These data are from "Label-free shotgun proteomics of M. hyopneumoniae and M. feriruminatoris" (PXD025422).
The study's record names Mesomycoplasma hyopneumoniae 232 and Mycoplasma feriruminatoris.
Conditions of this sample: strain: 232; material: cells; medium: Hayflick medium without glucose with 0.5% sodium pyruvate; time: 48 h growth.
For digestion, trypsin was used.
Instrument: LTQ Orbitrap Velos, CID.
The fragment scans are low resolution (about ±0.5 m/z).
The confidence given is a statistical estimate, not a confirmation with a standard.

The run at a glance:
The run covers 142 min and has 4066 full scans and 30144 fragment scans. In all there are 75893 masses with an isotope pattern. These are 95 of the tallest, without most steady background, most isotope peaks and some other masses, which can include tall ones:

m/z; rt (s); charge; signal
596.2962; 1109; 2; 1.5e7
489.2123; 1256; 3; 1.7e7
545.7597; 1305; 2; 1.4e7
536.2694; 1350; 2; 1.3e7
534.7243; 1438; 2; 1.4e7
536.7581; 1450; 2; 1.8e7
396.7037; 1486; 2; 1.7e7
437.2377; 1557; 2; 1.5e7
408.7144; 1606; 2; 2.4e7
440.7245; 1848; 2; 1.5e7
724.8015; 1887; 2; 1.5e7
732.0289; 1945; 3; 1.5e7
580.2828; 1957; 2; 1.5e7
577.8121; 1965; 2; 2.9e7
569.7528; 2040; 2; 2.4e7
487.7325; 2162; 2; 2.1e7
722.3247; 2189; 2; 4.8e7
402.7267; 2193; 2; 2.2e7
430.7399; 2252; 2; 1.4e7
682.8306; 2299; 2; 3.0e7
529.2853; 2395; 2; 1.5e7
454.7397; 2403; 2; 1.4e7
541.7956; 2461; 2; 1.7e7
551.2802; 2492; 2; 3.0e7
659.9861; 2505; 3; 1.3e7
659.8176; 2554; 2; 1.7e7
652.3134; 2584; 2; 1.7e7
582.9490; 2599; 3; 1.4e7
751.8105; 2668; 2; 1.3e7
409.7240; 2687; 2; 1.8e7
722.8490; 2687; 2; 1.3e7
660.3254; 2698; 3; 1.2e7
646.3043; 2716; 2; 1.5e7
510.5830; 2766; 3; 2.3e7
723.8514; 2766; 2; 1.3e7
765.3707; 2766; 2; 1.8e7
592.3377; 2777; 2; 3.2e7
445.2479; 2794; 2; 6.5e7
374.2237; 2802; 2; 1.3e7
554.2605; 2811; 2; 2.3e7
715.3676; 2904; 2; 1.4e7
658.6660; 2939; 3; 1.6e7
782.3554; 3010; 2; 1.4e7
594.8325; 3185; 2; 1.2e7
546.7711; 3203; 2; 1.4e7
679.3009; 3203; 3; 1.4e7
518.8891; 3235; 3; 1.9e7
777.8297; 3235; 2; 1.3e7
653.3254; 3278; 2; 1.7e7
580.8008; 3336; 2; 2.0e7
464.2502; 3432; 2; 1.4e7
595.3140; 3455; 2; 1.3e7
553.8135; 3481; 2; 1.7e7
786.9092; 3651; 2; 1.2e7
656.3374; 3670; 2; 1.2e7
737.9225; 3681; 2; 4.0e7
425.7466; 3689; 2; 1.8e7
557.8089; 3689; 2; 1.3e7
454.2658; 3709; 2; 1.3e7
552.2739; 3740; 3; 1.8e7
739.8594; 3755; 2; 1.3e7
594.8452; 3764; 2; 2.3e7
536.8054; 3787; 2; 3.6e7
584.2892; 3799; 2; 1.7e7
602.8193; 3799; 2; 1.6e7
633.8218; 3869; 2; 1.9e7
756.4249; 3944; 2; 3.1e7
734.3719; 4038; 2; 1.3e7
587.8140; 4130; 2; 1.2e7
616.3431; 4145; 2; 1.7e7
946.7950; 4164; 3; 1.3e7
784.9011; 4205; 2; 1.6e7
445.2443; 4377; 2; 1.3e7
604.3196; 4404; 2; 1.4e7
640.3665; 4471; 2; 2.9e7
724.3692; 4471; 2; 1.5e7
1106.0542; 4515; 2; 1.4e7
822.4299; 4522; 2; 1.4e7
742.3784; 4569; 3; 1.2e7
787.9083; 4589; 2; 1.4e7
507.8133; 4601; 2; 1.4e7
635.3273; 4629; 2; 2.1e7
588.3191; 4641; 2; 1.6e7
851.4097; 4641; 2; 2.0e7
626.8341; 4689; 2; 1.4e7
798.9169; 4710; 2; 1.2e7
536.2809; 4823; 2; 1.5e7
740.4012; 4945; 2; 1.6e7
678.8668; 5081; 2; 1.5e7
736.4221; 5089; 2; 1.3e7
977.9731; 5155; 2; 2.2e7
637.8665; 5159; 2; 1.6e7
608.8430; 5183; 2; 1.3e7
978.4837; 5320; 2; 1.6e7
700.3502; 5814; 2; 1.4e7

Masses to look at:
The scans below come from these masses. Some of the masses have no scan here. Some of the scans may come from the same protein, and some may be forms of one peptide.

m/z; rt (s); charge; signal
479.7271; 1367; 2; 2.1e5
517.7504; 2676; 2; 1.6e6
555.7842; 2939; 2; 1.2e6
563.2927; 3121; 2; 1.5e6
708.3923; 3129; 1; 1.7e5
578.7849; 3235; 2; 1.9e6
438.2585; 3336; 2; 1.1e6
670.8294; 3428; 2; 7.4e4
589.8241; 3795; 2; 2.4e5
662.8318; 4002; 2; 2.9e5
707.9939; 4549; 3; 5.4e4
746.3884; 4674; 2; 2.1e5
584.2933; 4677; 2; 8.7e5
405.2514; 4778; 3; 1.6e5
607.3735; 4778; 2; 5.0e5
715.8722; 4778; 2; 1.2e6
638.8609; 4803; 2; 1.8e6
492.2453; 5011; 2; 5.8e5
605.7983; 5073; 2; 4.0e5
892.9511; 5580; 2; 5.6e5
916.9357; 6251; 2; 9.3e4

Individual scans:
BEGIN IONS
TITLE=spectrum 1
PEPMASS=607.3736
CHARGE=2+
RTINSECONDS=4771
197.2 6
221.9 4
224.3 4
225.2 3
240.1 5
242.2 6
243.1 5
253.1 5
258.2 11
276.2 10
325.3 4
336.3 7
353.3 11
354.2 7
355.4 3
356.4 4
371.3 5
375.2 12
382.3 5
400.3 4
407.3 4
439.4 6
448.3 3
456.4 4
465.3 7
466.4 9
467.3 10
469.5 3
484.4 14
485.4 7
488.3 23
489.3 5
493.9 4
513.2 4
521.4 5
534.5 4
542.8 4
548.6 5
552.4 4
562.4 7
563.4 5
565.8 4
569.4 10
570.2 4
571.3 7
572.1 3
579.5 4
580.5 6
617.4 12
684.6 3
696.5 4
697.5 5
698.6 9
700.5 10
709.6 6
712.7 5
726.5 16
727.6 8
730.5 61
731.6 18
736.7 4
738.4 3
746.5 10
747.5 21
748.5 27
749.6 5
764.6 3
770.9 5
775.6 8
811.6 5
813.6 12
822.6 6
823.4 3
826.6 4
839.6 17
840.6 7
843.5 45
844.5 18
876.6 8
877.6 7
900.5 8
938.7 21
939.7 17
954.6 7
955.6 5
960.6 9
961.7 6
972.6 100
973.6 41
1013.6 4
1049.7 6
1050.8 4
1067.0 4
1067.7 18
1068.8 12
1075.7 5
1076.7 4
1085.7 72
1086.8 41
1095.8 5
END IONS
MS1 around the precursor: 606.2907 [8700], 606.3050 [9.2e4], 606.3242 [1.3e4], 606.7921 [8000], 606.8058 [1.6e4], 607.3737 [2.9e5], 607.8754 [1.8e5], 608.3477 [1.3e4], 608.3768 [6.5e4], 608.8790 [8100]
First choice: KLEILEIVEK
How sure: 99%
Competing matches: -
Source protein: Xaa-pro aminopeptidase (pepP, Q5ZZM7, Mesomycoplasma hyopneumoniae)
What each peak is: 224.3: b2-H2O, 242.2: b2, 258.2: y2-H2O, 276.2: y2, 353.3: b3-H2O, 371.3: b3, 375.2: y3, 456.4: a4, 466.4: b4-H2O, 467.3: b4-NH3, 484.4: b4, 488.3: y4, 489.3: y4 M+1, 579.5: b5-H2O, 580.5: b5-NH3, 617.4: y5, 726.5: b6, 727.6: b6 M+1, 730.5: y6, 731.6: y6 M+1, 811.6: a7, 822.6: b7-NH3, 823.4: b7-NH3 M+1, 826.6: y7-NH3, 839.6: b7, 840.6: b7 M+1, 843.5: y7, 844.5: y7 M+1, 938.7: b8, 954.6: y8-H2O, 972.6: y8, 973.6: y8 M+1, 1049.7: b9-H2O, 1050.8: b9-H2O M+1, 1067.7: b9, 1068.8: b9 M+1, 1085.7: y9, 1086.8: y9 M+1

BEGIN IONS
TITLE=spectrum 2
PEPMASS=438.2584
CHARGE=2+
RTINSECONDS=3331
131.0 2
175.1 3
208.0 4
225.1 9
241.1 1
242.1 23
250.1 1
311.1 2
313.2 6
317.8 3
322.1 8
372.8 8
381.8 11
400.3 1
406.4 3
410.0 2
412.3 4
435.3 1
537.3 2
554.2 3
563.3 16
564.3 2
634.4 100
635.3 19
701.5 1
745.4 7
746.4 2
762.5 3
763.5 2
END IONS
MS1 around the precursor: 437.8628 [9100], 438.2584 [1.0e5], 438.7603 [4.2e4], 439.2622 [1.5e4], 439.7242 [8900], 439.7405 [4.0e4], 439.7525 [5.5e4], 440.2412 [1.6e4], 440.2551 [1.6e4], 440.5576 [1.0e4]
First choice: LQAQLFR
How sure: 99%
Competing matches: -
Source protein: Xaa-pro aminopeptidase (pepP, Q5ZZM7, Mesomycoplasma hyopneumoniae)
What each peak is: 175.1: y1, 225.1: b2-NH3, 242.1: b2, 313.2: b3, 317.8: y5^2, 322.1: y2, 381.8: y6^2, 435.3: y3, 537.3: b5-NH3, 554.2: b5, 563.3: y4, 564.3: y4 M+1, 634.4: y5, 635.3: y5 M+1, 701.5: b6, 745.4: y6-NH3, 746.4: y6-NH3 M+1, 762.5: y6, 763.5: y6 M+1

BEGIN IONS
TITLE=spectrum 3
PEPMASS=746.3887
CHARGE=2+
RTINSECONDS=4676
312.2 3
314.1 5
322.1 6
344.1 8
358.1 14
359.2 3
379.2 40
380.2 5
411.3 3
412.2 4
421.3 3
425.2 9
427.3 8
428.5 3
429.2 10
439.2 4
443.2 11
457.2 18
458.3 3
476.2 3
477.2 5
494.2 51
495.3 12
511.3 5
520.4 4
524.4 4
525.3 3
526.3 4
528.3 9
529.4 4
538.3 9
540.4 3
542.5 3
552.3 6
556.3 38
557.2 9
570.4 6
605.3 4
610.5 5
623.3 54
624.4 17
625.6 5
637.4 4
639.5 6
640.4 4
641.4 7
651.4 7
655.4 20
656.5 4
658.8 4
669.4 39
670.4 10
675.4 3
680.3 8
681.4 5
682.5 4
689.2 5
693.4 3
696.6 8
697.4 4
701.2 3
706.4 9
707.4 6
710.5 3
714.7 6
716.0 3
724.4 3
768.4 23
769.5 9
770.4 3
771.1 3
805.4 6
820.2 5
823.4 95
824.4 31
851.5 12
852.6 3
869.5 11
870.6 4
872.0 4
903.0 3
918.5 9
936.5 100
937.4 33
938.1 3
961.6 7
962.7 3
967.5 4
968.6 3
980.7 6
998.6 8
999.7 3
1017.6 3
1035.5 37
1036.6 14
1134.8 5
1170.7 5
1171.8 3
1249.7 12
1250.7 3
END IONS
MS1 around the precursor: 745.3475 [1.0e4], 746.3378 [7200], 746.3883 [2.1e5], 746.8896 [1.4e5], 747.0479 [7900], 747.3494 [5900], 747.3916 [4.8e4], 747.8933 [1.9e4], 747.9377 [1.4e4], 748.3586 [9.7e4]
First choice: IEDVVLVTEN(deam)GFR
How sure: 95%
Competing matches: -
Source protein: Xaa-pro aminopeptidase (pepP, Q5ZZM7, Mesomycoplasma hyopneumoniae)
What each peak is: 322.1: y2, 358.1: b3, 359.2: b3 M+1, 379.2: y3, 380.2: y3 M+1, 429.2: a4, 439.2: b4-H2O, 457.2: b4, 458.3: b4 M+1, 476.2: y4-H2O, 477.2: y4-NH3, 494.2: y4, 495.3: y4 M+1, 528.3: a5, 538.3: b5-H2O, 556.3: b5, 557.2: b5 M+1, 605.3: y5-H2O, 623.3: y5, 624.4: y5 M+1, 651.4: b6-H2O, 669.4: b6, 670.4: b6 M+1, 706.4: y6-H2O, 724.4: y6, 768.4: b7, 769.5: b7 M+1, 805.4: y7-H2O, 823.4: y7, 824.4: y7 M+1, 851.5: b8-H2O, 852.6: b8-H2O M+1, 869.5: b8, 870.6: b8 M+1, 918.5: y8-H2O, 936.5: y8, 937.4: y8 M+1, 998.6: b9, 999.7: b9 M+1, 1017.6: y9-H2O, 1035.5: y9, 1036.6: y9 M+1, 1170.7: b11, 1171.8: b11 M+1, 1249.7: y11, 1250.7: y11 M+1

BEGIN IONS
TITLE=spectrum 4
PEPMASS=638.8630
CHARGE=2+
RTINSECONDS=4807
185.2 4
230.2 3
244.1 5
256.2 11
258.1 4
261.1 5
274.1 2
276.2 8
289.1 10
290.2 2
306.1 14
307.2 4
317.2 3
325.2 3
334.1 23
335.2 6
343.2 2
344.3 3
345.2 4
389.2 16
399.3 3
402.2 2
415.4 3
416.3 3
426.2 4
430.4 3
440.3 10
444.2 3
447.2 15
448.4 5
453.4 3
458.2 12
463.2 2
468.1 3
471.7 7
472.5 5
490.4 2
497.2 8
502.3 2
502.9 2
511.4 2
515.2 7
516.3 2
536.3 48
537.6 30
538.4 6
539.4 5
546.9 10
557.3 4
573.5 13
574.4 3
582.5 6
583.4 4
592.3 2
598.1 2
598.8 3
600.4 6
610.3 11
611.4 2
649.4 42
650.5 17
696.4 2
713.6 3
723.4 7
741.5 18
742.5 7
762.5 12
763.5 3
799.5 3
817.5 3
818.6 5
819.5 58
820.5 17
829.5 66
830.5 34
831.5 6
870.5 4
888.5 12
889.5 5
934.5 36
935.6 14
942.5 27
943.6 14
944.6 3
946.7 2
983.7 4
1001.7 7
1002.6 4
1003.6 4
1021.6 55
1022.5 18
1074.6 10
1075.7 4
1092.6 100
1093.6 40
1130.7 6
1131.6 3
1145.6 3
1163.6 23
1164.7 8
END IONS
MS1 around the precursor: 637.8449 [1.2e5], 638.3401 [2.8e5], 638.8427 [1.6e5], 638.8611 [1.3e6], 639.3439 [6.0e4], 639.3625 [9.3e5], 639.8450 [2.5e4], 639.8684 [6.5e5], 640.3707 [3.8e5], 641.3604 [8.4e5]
First choice: IAASDGILFIEK
How sure: 99%
Competing matches: -
Source protein: Xaa-pro aminopeptidase (pepP, Q5ZZM7, Mesomycoplasma hyopneumoniae)
What each peak is: 185.2: b2, 256.2: b3, 276.2: y2, 325.2: b4-H2O, 343.2: b4, 389.2: y3, 440.3: b5-H2O, 458.2: b5, 497.2: b6-H2O, 515.2: b6, 516.3: b6 M+1, 536.3: y4, 546.9: y10^2, 573.5: y11-H2O^2, 610.3: b7-H2O, 611.4: b7-H2O M+1, 649.4: y5, 650.5: y5 M+1, 723.4: b8-H2O, 741.5: b8, 742.5: b8 M+1, 762.5: y6, 763.5: y6 M+1, 819.5: y7, 820.5: y7 M+1, 870.5: b9-H2O, 888.5: b9, 889.5: b9 M+1, 934.5: y8, 935.6: y8 M+1, 983.7: b10-H2O, 1001.7: b10, 1002.6: b10 M+1, 1003.6: y9-H2O, 1021.6: y9, 1022.5: y9 M+1, 1074.6: y10-H2O, 1075.7: y10-H2O M+1, 1092.6: y10, 1093.6: y10 M+1, 1130.7: b11, 1131.6: b11 M+1, 1145.6: y11-H2O, 1163.6: y11, 1164.7: y11 M+1

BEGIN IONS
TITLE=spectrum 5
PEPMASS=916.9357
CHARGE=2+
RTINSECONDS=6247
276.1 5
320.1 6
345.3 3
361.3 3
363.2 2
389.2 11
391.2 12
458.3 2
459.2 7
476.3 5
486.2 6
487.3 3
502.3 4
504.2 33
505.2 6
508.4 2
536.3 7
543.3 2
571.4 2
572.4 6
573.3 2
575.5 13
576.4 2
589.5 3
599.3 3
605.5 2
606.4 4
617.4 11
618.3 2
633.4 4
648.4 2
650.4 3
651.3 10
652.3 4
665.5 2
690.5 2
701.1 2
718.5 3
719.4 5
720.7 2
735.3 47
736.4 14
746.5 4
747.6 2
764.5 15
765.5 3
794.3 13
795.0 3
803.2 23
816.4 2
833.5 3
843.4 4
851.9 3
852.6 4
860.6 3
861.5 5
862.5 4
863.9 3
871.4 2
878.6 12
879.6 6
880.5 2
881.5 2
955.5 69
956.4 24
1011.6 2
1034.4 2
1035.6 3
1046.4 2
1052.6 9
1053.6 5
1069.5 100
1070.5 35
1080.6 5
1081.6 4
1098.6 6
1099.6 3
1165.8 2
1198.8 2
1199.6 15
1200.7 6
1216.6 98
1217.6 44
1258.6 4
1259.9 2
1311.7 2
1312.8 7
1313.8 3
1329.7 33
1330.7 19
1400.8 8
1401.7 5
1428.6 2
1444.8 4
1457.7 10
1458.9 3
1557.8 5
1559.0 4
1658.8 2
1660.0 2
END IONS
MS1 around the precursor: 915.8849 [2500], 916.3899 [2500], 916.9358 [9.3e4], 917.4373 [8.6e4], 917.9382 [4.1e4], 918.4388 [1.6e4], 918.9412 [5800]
First choice: IDFGALFNGYC(cam)ADITR
How sure: 99%
Competing matches: -
Source protein: Xaa-pro aminopeptidase (pepP, Q5ZZM7, Mesomycoplasma hyopneumoniae)
What each peak is: 276.1: y2, 389.2: y3, 476.3: a5, 504.2: b5 or y4, 575.5: y5, 576.4: y5 M+1, 589.5: a6, 599.3: b6-H2O, 617.4: b6, 618.3: b6 M+1, 735.3: y6, 736.4: y6 M+1, 746.5: b7-H2O, 747.6: b7-H2O M+1, 764.5: b7, 765.5: b7 M+1, 794.3: y14-H2O^2, 803.2: y14^2, 861.5: b8-NH3, 878.6: b8, 879.6: b8 M+1, 955.5: y8, 956.4: y8 M+1, 1052.6: y9-NH3, 1053.6: y9-NH3 M+1, 1069.5: y9, 1070.5: y9 M+1, 1080.6: b10-H2O, 1098.6: b10, 1099.6: b10 M+1, 1199.6: y10-NH3, 1200.7: y10-NH3 M+1, 1216.6: y10, 1217.6: y10 M+1, 1258.6: b11, 1329.7: y11, 1330.7: y11 M+1, 1400.8: y12, 1401.7: y12 M+1, 1444.8: b13, 1457.7: y13, 1458.9: y13 M+1, 1557.8: b14, 1559.0: b14 M+1, 1658.8: b15, 1660.0: b15 M+1

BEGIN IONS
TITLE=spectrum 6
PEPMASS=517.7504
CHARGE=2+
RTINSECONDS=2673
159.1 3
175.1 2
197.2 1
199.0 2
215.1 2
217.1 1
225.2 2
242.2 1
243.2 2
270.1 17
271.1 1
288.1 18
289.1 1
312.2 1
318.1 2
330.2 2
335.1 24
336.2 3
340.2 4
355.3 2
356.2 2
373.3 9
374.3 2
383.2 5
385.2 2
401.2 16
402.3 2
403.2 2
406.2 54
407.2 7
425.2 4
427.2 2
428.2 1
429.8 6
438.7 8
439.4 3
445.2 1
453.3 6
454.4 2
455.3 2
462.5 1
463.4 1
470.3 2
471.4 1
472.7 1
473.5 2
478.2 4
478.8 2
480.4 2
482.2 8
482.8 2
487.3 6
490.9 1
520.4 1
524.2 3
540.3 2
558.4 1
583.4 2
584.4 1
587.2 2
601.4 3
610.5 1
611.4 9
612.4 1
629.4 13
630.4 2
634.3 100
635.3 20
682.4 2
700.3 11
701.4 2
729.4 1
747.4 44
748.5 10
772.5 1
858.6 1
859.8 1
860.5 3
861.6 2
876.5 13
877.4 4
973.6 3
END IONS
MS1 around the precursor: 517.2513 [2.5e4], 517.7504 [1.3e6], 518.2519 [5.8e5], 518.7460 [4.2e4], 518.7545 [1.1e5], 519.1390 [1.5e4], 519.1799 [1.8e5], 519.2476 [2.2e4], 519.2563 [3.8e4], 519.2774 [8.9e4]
First choice: ASEIDLAC(cam)R
How sure: 99%
Competing matches: -
Source protein: Xaa-pro aminopeptidase (pepP, Q5ZZM7, Mesomycoplasma hyopneumoniae)
What each peak is: 159.1: b2, 270.1: b3-H2O, 288.1: b3, 335.1: y2, 373.3: a4, 383.2: b4-H2O, 401.2: b4, 402.3: b4 M+1, 406.2: y3, 407.2: y3 M+1, 438.7: y7^2, 482.2: y8^2, 601.4: a6, 611.4: b6-H2O, 612.4: b6-H2O M+1, 629.4: b6, 630.4: b6 M+1, 634.3: y5, 635.3: y5 M+1, 682.4: b7-H2O, 700.3: b7, 701.4: b7 M+1, 747.4: y6, 748.5: y6 M+1, 860.5: b8, 861.6: b8 M+1, 876.5: y7, 877.4: y7 M+1

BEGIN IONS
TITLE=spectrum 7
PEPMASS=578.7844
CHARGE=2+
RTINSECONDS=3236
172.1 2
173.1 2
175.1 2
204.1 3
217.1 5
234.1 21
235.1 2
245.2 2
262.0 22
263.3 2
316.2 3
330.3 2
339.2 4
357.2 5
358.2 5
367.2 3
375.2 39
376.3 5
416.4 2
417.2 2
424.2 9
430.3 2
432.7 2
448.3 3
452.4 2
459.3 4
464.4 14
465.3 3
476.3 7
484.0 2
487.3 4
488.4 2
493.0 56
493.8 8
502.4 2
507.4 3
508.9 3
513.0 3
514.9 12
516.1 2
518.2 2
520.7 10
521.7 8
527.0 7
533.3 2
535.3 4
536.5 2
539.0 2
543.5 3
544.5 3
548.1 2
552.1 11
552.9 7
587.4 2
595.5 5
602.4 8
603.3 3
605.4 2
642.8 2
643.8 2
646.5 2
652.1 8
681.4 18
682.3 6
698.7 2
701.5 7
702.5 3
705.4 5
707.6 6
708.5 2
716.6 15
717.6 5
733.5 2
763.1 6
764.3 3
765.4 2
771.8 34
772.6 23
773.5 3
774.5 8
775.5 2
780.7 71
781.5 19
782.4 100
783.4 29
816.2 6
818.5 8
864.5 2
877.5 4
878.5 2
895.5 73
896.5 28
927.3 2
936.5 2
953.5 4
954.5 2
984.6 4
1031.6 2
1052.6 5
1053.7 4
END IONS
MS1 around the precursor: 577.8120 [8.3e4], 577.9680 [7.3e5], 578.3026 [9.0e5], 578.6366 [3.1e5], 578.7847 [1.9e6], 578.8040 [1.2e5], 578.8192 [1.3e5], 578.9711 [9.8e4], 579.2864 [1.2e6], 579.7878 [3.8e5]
First choice: NFITEQGYGK
How sure: 99%
Competing matches: -
Source protein: Xaa-pro aminopeptidase (pepP, Q5ZZM7, Mesomycoplasma hyopneumoniae)
What each peak is: 204.1: y2, 234.1: a2, 262.0: b2, 357.2: b3-H2O, 358.2: b3-NH3, 367.2: y3, 375.2: b3, 376.3: b3 M+1, 424.2: y4, 459.3: b4-NH3, 476.3: b4, 535.3: y5-NH3, 552.1: y5, 681.4: y6, 682.3: y6 M+1, 705.4: a6, 733.5: b6, 764.3: y7-H2O, 782.4: y7, 783.4: y7 M+1, 877.5: y8-H2O, 895.5: y8, 896.5: y8 M+1, 936.5: b8-NH3, 953.5: b8, 954.5: b8 M+1

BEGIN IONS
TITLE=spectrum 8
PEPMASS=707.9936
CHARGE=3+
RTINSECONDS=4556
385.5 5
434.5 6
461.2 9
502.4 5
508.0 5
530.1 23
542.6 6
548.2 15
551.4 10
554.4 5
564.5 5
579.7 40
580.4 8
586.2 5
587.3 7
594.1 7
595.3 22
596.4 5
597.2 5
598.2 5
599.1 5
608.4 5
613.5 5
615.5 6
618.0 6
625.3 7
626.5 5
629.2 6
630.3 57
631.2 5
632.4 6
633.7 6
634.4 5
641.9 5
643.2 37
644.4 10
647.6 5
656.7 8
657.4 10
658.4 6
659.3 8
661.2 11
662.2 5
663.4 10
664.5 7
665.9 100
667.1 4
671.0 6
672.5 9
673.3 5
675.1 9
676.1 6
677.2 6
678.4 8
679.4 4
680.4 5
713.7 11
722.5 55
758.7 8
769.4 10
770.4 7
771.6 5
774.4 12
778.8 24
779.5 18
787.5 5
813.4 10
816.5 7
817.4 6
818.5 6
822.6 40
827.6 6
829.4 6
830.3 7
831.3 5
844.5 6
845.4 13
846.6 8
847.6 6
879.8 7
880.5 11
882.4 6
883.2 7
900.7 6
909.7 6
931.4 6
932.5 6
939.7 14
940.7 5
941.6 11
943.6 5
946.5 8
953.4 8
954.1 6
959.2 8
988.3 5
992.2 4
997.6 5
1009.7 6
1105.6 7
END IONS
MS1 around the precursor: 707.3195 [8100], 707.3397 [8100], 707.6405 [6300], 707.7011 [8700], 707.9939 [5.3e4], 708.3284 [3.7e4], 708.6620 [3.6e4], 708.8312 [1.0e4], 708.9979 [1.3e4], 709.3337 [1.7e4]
First choice: ESFDSIIATGSNSAM(ox)PHWR
How sure: 99%
Competing matches: -
Source protein: Xaa-pro aminopeptidase (pepP, Q5ZZM7, Mesomycoplasma hyopneumoniae)
What each peak is: 461.2: b4-H2O, 548.2: b5-H2O, 551.4: y9^2, 579.7: y10^2, 595.3: y4, 596.4: y4 M+1, 630.3: y11^2, 665.9: y12^2, 722.5: y13^2, 774.4: b7-H2O, 778.8: y14^2, 813.4: y6, 822.6: y15^2, 845.4: b8-H2O, 946.5: b9-H2O

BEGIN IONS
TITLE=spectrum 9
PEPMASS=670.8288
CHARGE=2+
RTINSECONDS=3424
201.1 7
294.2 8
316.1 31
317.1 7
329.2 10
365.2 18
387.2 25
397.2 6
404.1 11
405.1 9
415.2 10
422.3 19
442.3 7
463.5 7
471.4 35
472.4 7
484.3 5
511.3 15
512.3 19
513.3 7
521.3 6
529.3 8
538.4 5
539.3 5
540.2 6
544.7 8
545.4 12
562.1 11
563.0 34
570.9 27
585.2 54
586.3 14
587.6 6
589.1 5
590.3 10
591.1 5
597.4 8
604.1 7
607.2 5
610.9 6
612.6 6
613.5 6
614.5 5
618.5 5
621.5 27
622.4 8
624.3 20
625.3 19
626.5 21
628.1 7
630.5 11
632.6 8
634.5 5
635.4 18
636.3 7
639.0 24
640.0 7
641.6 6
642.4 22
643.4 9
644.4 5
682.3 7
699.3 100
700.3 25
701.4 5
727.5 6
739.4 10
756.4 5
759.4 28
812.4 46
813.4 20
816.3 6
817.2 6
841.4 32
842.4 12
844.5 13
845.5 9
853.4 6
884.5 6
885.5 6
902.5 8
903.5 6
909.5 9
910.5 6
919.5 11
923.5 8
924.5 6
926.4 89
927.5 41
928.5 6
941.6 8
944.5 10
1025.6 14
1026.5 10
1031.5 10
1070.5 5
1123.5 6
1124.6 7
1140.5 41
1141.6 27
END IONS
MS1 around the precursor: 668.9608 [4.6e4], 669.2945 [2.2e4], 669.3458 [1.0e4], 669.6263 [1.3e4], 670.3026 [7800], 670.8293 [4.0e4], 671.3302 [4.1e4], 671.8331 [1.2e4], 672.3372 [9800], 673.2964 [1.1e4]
First choice: SIDVNLNYQM(ox)K
How sure: 99%
Competing matches: -
Source protein: Xaa-pro aminopeptidase (pepP, Q5ZZM7, Mesomycoplasma hyopneumoniae)
What each peak is: 201.1: b2, 294.2: y2, 316.1: b3, 387.2: a4, 397.2: b4-H2O, 404.1: y3-H2O, 415.2: b4, 422.3: y3, 511.3: b5-H2O, 512.3: b5-NH3, 529.3: b5, 570.9: y9^2, 585.2: y4, 586.3: y4 M+1, 624.3: b6-H2O, 642.4: b6, 643.4: b6 M+1, 682.3: y5-NH3, 699.3: y5, 700.3: y5 M+1, 739.4: b7-NH3, 756.4: b7, 812.4: y6, 813.4: y6 M+1, 902.5: b8-NH3, 903.5: b8-NH3 M+1, 909.5: y7-NH3, 910.5: y7-NH3 M+1, 919.5: b8, 926.4: y7, 927.5: y7 M+1, 1025.6: y8, 1026.5: y8 M+1, 1123.5: y9-NH3, 1140.5: y9, 1141.6: y9 M+1

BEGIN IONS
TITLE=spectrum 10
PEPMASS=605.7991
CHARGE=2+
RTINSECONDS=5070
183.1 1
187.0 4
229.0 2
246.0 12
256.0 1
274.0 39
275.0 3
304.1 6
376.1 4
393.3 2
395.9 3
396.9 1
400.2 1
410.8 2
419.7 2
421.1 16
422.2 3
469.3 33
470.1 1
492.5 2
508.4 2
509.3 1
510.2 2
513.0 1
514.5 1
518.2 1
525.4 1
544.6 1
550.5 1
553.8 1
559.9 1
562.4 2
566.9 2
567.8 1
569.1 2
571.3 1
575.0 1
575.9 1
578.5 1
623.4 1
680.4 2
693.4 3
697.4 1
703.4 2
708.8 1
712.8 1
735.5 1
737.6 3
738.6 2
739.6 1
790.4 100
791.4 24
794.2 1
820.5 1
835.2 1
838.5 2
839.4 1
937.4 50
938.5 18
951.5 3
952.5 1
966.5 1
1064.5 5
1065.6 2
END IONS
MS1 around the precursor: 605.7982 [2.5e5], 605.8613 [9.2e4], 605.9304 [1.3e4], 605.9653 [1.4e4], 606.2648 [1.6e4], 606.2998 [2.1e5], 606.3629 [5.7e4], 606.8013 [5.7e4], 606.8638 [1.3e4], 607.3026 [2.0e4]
First choice: SWFPNADFVK
How sure: 99%
Competing matches: -
Source protein: Xaa-pro aminopeptidase (pepP, Q5ZZM7, Mesomycoplasma hyopneumoniae)
What each peak is: 246.0: y2 or a2, 274.0: b2, 376.1: y3-NH3, 395.9: y7^2, 421.1: b3, 422.2: b3 M+1, 469.3: y8^2, 693.4: y6, 790.4: y7, 791.4: y7 M+1, 937.4: y8, 938.5: y8 M+1, 1064.5: b9, 1065.6: b9 M+1

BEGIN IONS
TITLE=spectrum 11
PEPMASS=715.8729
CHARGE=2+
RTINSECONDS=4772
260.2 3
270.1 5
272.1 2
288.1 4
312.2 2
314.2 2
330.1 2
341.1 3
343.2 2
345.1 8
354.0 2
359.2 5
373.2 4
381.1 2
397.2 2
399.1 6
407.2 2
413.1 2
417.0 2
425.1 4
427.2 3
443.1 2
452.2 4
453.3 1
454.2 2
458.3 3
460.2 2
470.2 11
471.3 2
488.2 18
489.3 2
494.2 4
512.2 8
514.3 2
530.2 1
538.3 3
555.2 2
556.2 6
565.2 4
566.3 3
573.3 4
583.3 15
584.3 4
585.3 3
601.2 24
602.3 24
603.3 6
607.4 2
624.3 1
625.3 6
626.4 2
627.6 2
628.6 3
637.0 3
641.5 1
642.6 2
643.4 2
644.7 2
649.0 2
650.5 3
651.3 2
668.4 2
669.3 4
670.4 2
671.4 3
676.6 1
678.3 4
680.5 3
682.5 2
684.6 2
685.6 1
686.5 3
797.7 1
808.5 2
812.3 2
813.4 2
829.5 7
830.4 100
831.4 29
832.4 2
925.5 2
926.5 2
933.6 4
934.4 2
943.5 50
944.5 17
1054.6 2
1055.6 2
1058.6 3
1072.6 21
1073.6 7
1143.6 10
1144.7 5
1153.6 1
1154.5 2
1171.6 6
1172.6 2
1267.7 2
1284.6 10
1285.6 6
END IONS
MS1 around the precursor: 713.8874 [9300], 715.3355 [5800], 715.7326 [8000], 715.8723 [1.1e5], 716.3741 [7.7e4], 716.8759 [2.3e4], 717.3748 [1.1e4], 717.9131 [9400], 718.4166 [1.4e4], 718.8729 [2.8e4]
First choice: ASEAEILDNDLLK
How sure: 99%
Competing matches: -
Source protein: Xaa-pro aminopeptidase (pepP, Q5ZZM7, Mesomycoplasma hyopneumoniae)
What each peak is: 270.1: b3-H2O, 288.1: b3, 341.1: b4-H2O, 373.2: y3, 470.2: b5-H2O, 488.2: b5 or y4, 573.3: a6, 583.3: b6-H2O, 601.2: b6, 602.3: y5, 603.3: y5 M+1, 637.0: y11^2, 680.5: y12^2, 829.5: b8, 830.4: y7, 831.4: y7 M+1, 943.5: y8, 944.5: y8 M+1, 1054.6: y9-H2O, 1072.6: y9, 1073.6: y9 M+1, 1143.6: y10, 1144.7: y10 M+1, 1154.5: b11-NH3, 1171.6: b11, 1172.6: b11 M+1, 1284.6: b12, 1285.6: b12 M+1

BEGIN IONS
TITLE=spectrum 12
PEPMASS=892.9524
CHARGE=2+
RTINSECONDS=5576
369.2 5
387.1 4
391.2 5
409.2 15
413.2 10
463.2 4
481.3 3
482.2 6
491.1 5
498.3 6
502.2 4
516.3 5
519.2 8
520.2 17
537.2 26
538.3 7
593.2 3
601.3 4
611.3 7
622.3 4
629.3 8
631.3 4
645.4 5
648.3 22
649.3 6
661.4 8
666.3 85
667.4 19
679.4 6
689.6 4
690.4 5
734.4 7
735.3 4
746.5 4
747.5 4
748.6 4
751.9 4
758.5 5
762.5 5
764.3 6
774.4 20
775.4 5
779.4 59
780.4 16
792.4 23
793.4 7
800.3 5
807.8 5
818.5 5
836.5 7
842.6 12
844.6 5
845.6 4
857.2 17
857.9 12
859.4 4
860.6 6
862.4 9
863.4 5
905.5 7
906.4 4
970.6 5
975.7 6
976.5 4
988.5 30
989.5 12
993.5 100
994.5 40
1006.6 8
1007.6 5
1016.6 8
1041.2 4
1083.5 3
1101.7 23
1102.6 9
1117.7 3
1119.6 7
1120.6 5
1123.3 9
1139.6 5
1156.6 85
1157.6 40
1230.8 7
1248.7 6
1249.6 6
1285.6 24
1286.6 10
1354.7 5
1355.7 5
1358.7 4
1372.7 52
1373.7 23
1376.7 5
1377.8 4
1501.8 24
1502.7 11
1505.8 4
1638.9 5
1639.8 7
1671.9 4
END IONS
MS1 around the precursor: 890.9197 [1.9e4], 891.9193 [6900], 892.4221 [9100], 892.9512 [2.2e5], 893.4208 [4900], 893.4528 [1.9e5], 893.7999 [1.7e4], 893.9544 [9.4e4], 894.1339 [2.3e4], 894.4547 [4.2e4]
First choice: IGIESEYLTIEQFDK
How sure: 99%
Competing matches: -
Source protein: Xaa-pro aminopeptidase (pepP, Q5ZZM7, Mesomycoplasma hyopneumoniae)
What each peak is: 391.2: y3-H2O, 409.2: y3, 413.2: b4, 482.2: b5-H2O, 519.2: y4-H2O, 520.2: y4-NH3, 537.2: y4, 538.3: y4 M+1, 601.3: a6, 611.3: b6-H2O, 629.3: b6, 648.3: y5-H2O, 666.3: y5, 667.4: y5 M+1, 764.3: a7, 774.4: b7-H2O, 775.4: b7-H2O M+1, 779.4: y6, 780.4: y6 M+1, 792.4: b7, 793.4: b7 M+1, 836.5: y14^2, 862.4: y7-H2O, 905.5: b8, 906.4: b8 M+1, 988.5: b9-H2O, 989.5: b9-H2O M+1, 993.5: y8, 994.5: y8 M+1, 1006.6: b9, 1007.6: b9 M+1, 1101.7: b10-H2O, 1102.6: b10-H2O M+1, 1119.6: b10, 1120.6: b10 M+1, 1139.6: y9-NH3, 1156.6: y9, 1157.6: y9 M+1, 1248.7: b11, 1249.6: b11 M+1, 1285.6: y10, 1286.6: y10 M+1, 1354.7: y11-H2O, 1355.7: y11-NH3, 1358.7: b12-H2O, 1372.7: y11, 1373.7: y11 M+1, 1376.7: b12, 1377.8: b12 M+1, 1501.8: y12, 1502.7: y12 M+1, 1638.9: b14, 1671.9: y14

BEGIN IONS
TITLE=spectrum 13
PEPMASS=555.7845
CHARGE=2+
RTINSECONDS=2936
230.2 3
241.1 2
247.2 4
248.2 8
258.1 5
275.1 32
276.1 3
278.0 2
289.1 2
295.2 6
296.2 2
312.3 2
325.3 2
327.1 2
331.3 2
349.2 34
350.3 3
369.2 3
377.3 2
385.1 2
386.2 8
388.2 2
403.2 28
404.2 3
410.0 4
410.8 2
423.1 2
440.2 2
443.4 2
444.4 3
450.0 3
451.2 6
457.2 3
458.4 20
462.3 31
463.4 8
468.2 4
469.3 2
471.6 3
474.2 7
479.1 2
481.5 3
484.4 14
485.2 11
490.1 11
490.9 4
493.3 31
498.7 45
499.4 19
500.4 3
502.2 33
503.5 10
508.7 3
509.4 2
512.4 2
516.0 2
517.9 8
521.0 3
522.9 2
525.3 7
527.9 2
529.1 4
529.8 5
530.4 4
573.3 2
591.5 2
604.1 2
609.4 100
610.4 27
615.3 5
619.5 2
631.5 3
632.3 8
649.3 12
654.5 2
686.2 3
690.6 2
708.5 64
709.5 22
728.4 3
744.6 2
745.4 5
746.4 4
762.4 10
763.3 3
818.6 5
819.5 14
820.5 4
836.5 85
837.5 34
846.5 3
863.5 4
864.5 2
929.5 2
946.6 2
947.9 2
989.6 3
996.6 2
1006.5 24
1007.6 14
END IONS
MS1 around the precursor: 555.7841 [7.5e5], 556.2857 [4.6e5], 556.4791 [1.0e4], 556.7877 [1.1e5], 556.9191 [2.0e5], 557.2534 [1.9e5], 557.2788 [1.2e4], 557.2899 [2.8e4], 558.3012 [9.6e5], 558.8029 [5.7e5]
First choice: NC(cam)QVFLTTK
How sure: 99%
Competing matches: -
Source protein: Xaa-pro aminopeptidase (pepP, Q5ZZM7, Mesomycoplasma hyopneumoniae)
What each peak is: 230.2: y2-H2O, 247.2: a2, 248.2: y2, 258.1: b2-NH3, 275.1: b2, 349.2: y3, 350.3: y3 M+1, 385.1: b3-H2O, 386.2: b3-NH3, 403.2: b3, 404.2: b3 M+1, 462.3: y4, 463.4: y4 M+1, 474.2: a4, 498.7: y8^2, 502.2: b4, 591.5: y5-H2O, 609.4: y5, 610.4: y5 M+1, 632.3: b5-NH3, 649.3: b5, 708.5: y6, 709.5: y6 M+1, 745.4: b6-NH3, 762.4: b6, 763.3: b6 M+1, 818.6: y7-H2O, 819.5: y7-NH3, 820.5: y7-NH3 M+1, 836.5: y7, 837.5: y7 M+1, 863.5: b7, 864.5: b7 M+1, 996.6: y8

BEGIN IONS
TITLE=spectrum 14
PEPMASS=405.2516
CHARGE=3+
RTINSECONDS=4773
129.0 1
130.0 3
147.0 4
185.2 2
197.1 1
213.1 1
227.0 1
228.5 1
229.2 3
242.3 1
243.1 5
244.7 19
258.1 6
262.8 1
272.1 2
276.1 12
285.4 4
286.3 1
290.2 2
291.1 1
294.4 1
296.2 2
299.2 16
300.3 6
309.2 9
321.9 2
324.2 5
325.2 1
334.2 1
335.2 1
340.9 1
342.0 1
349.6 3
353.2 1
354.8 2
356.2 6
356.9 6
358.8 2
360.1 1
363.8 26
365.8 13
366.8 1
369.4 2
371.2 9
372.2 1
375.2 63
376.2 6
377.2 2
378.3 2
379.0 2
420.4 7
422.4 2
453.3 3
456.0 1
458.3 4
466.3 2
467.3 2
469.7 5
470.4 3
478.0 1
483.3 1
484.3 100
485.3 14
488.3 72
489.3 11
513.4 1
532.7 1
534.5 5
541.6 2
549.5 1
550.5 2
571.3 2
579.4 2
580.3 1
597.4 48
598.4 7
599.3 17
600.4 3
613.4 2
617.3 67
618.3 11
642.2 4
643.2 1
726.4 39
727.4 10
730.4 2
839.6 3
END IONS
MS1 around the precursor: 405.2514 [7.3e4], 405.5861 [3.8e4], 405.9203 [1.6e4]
The same neutral mass as scan 1, in a different charge state and at about the same time. The peaks in common include scan 1's b4, b6, b7, y2, y3, y4, y5 and y6.
First choice: KLEILEIVEK
How sure: 99%
Competing matches: -
Source protein: Xaa-pro aminopeptidase (pepP, Q5ZZM7, Mesomycoplasma hyopneumoniae)
What each peak is: 147.0: y1, 244.7: y4^2, 258.1: y2-H2O, 276.1: y2, 299.2: b5^2, 309.2: y5^2, 363.8: b6^2, 365.8: y6^2, 371.2: b3, 372.2: b3 M+1, 375.2: y3, 376.2: y3 M+1, 420.4: b7^2, 466.3: b4-H2O, 469.7: b8^2, 484.3: b4, 485.3: b4 M+1, 488.3: y4, 489.3: y4 M+1, 597.4: b5, 598.4: b5 M+1, 599.3: y5-H2O, 600.4: y5-H2O M+1, 617.3: y5, 618.3: y5 M+1, 726.4: b6, 727.4: b6 M+1, 730.4: y6, 839.6: b7

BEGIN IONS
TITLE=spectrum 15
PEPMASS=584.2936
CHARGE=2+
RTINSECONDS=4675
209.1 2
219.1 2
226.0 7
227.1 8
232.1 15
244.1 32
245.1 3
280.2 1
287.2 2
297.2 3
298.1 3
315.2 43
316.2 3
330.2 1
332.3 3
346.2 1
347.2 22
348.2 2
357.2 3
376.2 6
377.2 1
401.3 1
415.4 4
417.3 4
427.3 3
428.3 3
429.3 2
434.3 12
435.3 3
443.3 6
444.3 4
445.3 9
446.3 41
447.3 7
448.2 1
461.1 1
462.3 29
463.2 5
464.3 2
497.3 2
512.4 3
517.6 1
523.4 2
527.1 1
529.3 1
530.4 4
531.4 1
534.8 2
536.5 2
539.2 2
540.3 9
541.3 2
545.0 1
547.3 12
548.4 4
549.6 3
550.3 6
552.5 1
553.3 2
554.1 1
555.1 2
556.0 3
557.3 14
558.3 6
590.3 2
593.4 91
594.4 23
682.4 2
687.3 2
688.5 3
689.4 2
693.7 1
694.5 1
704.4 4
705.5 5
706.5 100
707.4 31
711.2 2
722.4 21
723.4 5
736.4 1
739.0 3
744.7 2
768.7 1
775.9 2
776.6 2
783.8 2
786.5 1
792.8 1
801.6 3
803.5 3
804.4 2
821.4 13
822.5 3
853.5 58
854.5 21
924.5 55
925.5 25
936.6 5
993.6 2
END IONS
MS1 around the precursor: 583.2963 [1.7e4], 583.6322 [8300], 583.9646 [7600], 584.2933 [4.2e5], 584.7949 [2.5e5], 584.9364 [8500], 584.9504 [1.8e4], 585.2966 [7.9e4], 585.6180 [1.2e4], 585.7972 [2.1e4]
First choice: DQAFLFVDGR
How sure: 99%
Competing matches: -
Source protein: Xaa-pro aminopeptidase (pepP, Q5ZZM7, Mesomycoplasma hyopneumoniae)
What each peak is: 226.0: b2-H2O, 227.1: b2-NH3, 232.1: y2, 244.1: b2, 298.1: b3-NH3, 315.2: b3, 347.2: y3, 427.3: y7^2, 434.3: a4, 445.3: b4-NH3, 446.3: y4, 447.3: y4 M+1, 462.3: b4, 463.2: b4 M+1, 557.3: b5-H2O, 593.4: y5, 594.4: y5 M+1, 688.5: y6-H2O, 704.4: b6-H2O, 706.5: y6, 707.4: y6 M+1, 722.4: b6, 723.4: b6 M+1, 803.5: b7-H2O, 821.4: b7, 822.5: b7 M+1, 853.5: y7, 854.5: y7 M+1, 924.5: y8, 925.5: y8 M+1, 936.6: b8

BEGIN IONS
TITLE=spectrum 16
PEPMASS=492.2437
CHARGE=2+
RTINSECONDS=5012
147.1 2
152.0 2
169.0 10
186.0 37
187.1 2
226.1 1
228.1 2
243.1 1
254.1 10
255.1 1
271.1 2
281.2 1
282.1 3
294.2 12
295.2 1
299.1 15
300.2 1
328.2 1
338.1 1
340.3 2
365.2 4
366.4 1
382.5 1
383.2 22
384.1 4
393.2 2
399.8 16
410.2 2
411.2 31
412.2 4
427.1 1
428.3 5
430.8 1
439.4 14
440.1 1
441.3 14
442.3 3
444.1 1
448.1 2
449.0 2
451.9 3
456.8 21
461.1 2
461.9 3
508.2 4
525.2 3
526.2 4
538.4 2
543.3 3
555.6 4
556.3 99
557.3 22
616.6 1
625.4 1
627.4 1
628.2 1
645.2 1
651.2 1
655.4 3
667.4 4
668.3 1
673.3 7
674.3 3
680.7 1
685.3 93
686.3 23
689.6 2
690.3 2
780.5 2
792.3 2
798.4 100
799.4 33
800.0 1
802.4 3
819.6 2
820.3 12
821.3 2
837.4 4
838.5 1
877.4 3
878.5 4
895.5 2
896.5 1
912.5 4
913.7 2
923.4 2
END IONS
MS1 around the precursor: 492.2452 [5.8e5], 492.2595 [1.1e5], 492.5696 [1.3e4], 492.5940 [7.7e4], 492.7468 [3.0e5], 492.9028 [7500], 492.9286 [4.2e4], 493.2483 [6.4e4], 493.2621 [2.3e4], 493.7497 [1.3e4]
First choice: ANLEDFFK
How sure: 99%
Competing matches: -
Source protein: Xaa-pro aminopeptidase (pepP, Q5ZZM7, Mesomycoplasma hyopneumoniae)
What each peak is: 147.1: y1, 169.0: b2-NH3, 186.0: b2, 271.1: a3, 282.1: b3-NH3, 294.2: y2, 299.1: b3, 399.8: y6^2, 411.2: b4-NH3, 412.2: b4-NH3 M+1, 428.3: b4, 441.3: y3, 442.3: y3 M+1, 456.8: y7^2, 525.2: b5-H2O, 526.2: b5-NH3, 543.3: b5, 556.3: y4, 557.3: y4 M+1, 667.4: y5-H2O, 673.3: b6-NH3, 674.3: b6-NH3 M+1, 685.3: y5, 686.3: y5 M+1, 690.3: b6, 798.4: y6, 799.4: y6 M+1, 820.3: b7-NH3, 821.3: b7-NH3 M+1, 837.4: b7, 838.5: b7 M+1, 912.5: y7, 913.7: y7 M+1

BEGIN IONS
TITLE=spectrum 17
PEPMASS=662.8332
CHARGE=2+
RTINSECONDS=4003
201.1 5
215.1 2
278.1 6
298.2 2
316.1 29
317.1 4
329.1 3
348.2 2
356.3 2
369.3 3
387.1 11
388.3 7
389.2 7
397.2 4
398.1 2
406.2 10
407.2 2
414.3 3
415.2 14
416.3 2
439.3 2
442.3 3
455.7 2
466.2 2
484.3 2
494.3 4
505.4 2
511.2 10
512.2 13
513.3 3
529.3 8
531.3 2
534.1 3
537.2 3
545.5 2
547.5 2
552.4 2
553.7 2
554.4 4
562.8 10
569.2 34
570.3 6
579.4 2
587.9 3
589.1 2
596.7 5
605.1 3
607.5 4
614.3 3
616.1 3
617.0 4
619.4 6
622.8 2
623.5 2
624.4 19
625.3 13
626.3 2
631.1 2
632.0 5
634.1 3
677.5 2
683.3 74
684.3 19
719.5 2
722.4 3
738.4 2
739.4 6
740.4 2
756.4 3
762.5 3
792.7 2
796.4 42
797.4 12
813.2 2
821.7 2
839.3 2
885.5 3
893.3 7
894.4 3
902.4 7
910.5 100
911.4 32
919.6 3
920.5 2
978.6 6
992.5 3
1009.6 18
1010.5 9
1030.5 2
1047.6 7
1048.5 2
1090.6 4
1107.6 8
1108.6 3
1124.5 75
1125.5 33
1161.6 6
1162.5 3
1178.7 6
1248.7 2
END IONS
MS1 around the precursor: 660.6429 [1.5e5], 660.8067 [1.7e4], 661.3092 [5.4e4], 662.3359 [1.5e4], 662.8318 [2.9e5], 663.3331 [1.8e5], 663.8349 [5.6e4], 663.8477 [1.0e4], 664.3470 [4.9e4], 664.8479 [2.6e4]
Against scan 9, the neutral mass is about 15.99 Da lighter. Recurring here: that scan's b2, b3, b4, b5, b7 and b8. Moved by the same mass: that scan's y2 to 278.1, y3 to 406.2, y4 to 569.2, y5 to 683.3, y6 to 796.4.
First choice: SIDVNLNYQMK
How sure: 99%
Competing matches: -
Source protein: Xaa-pro aminopeptidase (pepP, Q5ZZM7, Mesomycoplasma hyopneumoniae)
What each peak is: 201.1: b2, 278.1: y2, 298.2: b3-H2O, 316.1: b3, 387.1: a4, 397.2: b4-H2O, 406.2: y3, 407.2: y3 M+1, 415.2: b4, 416.3: b4 M+1, 511.2: b5-H2O, 512.2: b5-NH3, 513.3: b5-NH3 M+1, 529.3: b5, 562.8: y9^2, 569.2: y4, 570.3: y4 M+1, 624.4: b6-H2O, 683.3: y5, 684.3: y5 M+1, 738.4: b7-H2O, 739.4: b7-NH3, 740.4: b7-NH3 M+1, 756.4: b7, 796.4: y6, 797.4: y6 M+1, 902.4: b8-NH3, 910.5: y7, 911.4: y7 M+1, 919.6: b8, 920.5: b8 M+1, 992.5: y8-NH3, 1009.6: y8, 1010.5: y8 M+1, 1030.5: b9-NH3, 1047.6: b9, 1048.5: b9 M+1, 1107.6: y9-NH3, 1108.6: y9-NH3 M+1, 1124.5: y9, 1125.5: y9 M+1, 1161.6: b10-NH3, 1162.5: b10-NH3 M+1, 1178.7: b10

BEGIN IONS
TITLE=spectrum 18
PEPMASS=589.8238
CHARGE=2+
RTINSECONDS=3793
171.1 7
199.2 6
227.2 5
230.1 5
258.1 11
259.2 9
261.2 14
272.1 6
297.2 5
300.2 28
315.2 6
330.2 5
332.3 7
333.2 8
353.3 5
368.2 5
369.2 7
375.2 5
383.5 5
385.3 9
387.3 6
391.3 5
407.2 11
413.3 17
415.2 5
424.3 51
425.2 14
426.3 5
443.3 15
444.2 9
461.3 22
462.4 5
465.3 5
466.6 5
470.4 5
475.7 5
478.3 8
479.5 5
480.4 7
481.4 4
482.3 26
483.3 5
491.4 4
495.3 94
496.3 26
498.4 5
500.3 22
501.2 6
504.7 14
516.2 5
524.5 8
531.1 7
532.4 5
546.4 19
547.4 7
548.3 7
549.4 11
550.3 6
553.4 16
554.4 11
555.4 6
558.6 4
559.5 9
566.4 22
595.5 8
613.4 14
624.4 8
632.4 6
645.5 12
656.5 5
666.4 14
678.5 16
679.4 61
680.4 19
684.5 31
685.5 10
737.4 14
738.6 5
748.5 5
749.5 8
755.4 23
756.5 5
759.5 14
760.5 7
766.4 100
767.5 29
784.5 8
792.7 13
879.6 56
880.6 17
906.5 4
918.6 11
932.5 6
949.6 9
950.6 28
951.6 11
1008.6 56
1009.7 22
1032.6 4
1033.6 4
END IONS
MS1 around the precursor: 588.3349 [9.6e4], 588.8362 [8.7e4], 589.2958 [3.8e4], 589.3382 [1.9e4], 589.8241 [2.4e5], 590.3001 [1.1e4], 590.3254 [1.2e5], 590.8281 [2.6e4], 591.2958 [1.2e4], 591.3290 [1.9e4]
First choice: AVEISLAAYNK
How sure: 99%
Competing matches: -
Source protein: Xaa-pro aminopeptidase (pepP, Q5ZZM7, Mesomycoplasma hyopneumoniae)
What each peak is: 171.1: b2, 261.2: y2, 272.1: a3, 300.2: b3, 385.3: a4, 407.2: y3-NH3, 413.3: b4, 424.3: y3, 425.2: y3 M+1, 478.3: y4-NH3, 482.3: b5-H2O, 483.3: b5-H2O M+1, 495.3: y4, 496.3: y4 M+1, 500.3: b5, 501.2: b5 M+1, 504.7: y9^2, 548.3: y5-H2O, 566.4: y5, 595.5: b6-H2O, 613.4: b6, 656.5: a7, 666.4: b7-H2O, 679.4: y6, 680.4: y6 M+1, 684.5: b7, 685.5: b7 M+1, 737.4: b8-H2O, 738.6: b8-H2O M+1, 748.5: y7-H2O, 755.4: b8, 756.5: b8 M+1, 766.4: y7, 767.5: y7 M+1, 879.6: y8, 880.6: y8 M+1, 918.6: b9, 1008.6: y9, 1009.7: y9 M+1, 1032.6: b10

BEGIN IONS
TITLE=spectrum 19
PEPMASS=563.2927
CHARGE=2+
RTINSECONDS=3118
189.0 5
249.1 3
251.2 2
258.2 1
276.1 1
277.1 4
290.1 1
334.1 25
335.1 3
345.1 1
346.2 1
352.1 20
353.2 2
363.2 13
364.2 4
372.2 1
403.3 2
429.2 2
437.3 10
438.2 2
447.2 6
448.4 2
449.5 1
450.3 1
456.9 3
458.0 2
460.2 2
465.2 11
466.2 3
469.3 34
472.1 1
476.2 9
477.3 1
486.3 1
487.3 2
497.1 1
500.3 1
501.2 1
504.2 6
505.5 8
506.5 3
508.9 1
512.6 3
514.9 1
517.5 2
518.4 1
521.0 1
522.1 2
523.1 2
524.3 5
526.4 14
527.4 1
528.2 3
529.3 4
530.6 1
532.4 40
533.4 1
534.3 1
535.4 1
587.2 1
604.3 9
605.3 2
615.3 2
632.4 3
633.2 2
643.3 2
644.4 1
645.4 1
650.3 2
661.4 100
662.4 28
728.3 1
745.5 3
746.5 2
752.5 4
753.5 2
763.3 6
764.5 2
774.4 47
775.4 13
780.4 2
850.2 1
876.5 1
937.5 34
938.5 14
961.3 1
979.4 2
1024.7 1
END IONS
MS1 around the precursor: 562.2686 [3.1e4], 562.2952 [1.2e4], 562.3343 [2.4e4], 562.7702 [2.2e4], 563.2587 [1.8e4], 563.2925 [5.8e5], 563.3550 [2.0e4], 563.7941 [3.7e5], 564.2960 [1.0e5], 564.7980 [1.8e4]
First choice: TSYLGQISEK
How sure: 99%
Competing matches: -
Source protein: Xaa-pro aminopeptidase (pepP, Q5ZZM7, Mesomycoplasma hyopneumoniae)
What each peak is: 189.0: b2, 334.1: b3-H2O, 352.1: b3, 353.2: b3 M+1, 363.2: y3, 364.2: y3 M+1, 437.3: a4, 447.2: b4-H2O, 448.4: b4-H2O M+1, 465.2: b4, 466.2: b4 M+1, 469.3: y8^2, 476.2: y4, 477.3: y4 M+1, 504.2: b5-H2O, 522.1: b5, 604.3: y5, 605.3: y5 M+1, 632.4: b6-H2O, 650.3: b6, 661.4: y6, 662.4: y6 M+1, 745.5: b7-H2O, 746.5: b7-H2O M+1, 763.3: b7, 774.4: y7, 775.4: y7 M+1, 937.5: y8, 938.5: y8 M+1

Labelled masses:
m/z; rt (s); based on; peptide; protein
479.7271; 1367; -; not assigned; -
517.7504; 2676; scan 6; ASEIDLAC(cam)R; pepP
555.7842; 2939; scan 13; NC(cam)QVFLTTK; pepP
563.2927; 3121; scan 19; TSYLGQISEK; pepP
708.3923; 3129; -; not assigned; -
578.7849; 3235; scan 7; NFITEQGYGK; pepP
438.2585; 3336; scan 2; LQAQLFR; pepP
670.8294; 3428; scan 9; SIDVNLNYQM(ox)K; pepP
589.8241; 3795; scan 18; AVEISLAAYNK; pepP
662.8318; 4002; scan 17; SIDVNLNYQMK; pepP
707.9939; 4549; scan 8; ESFDSIIATGSNSAM(ox)PHWR; pepP
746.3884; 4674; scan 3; IEDVVLVTEN(deam)GFR; pepP
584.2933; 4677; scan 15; DQAFLFVDGR; pepP
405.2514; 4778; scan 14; KLEILEIVEK; pepP
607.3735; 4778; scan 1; KLEILEIVEK; pepP
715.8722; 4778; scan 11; ASEAEILDNDLLK; pepP
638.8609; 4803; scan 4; IAASDGILFIEK; pepP
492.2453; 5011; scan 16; ANLEDFFK; pepP
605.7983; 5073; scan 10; SWFPNADFVK; pepP
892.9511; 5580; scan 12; IGIESEYLTIEQFDK; pepP
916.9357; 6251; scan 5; IDFGALFNGYC(cam)ADITR; pepP

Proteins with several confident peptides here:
- Scans 1, 2, 3, 4, 5, 6, 7, 8, 9, 10, 11, 12, 13, 14, 15, 16, 17, 18 and 19: 17 peptides of Xaa-pro aminopeptidase (pepP, Q5ZZM7, Mesomycoplasma hyopneumoniae). These scans cover residues 32-53, 64-80, 87-101, 104-120, 134-144, 157-167, 174-241, 256-274 and 324-336 of its 345 residues.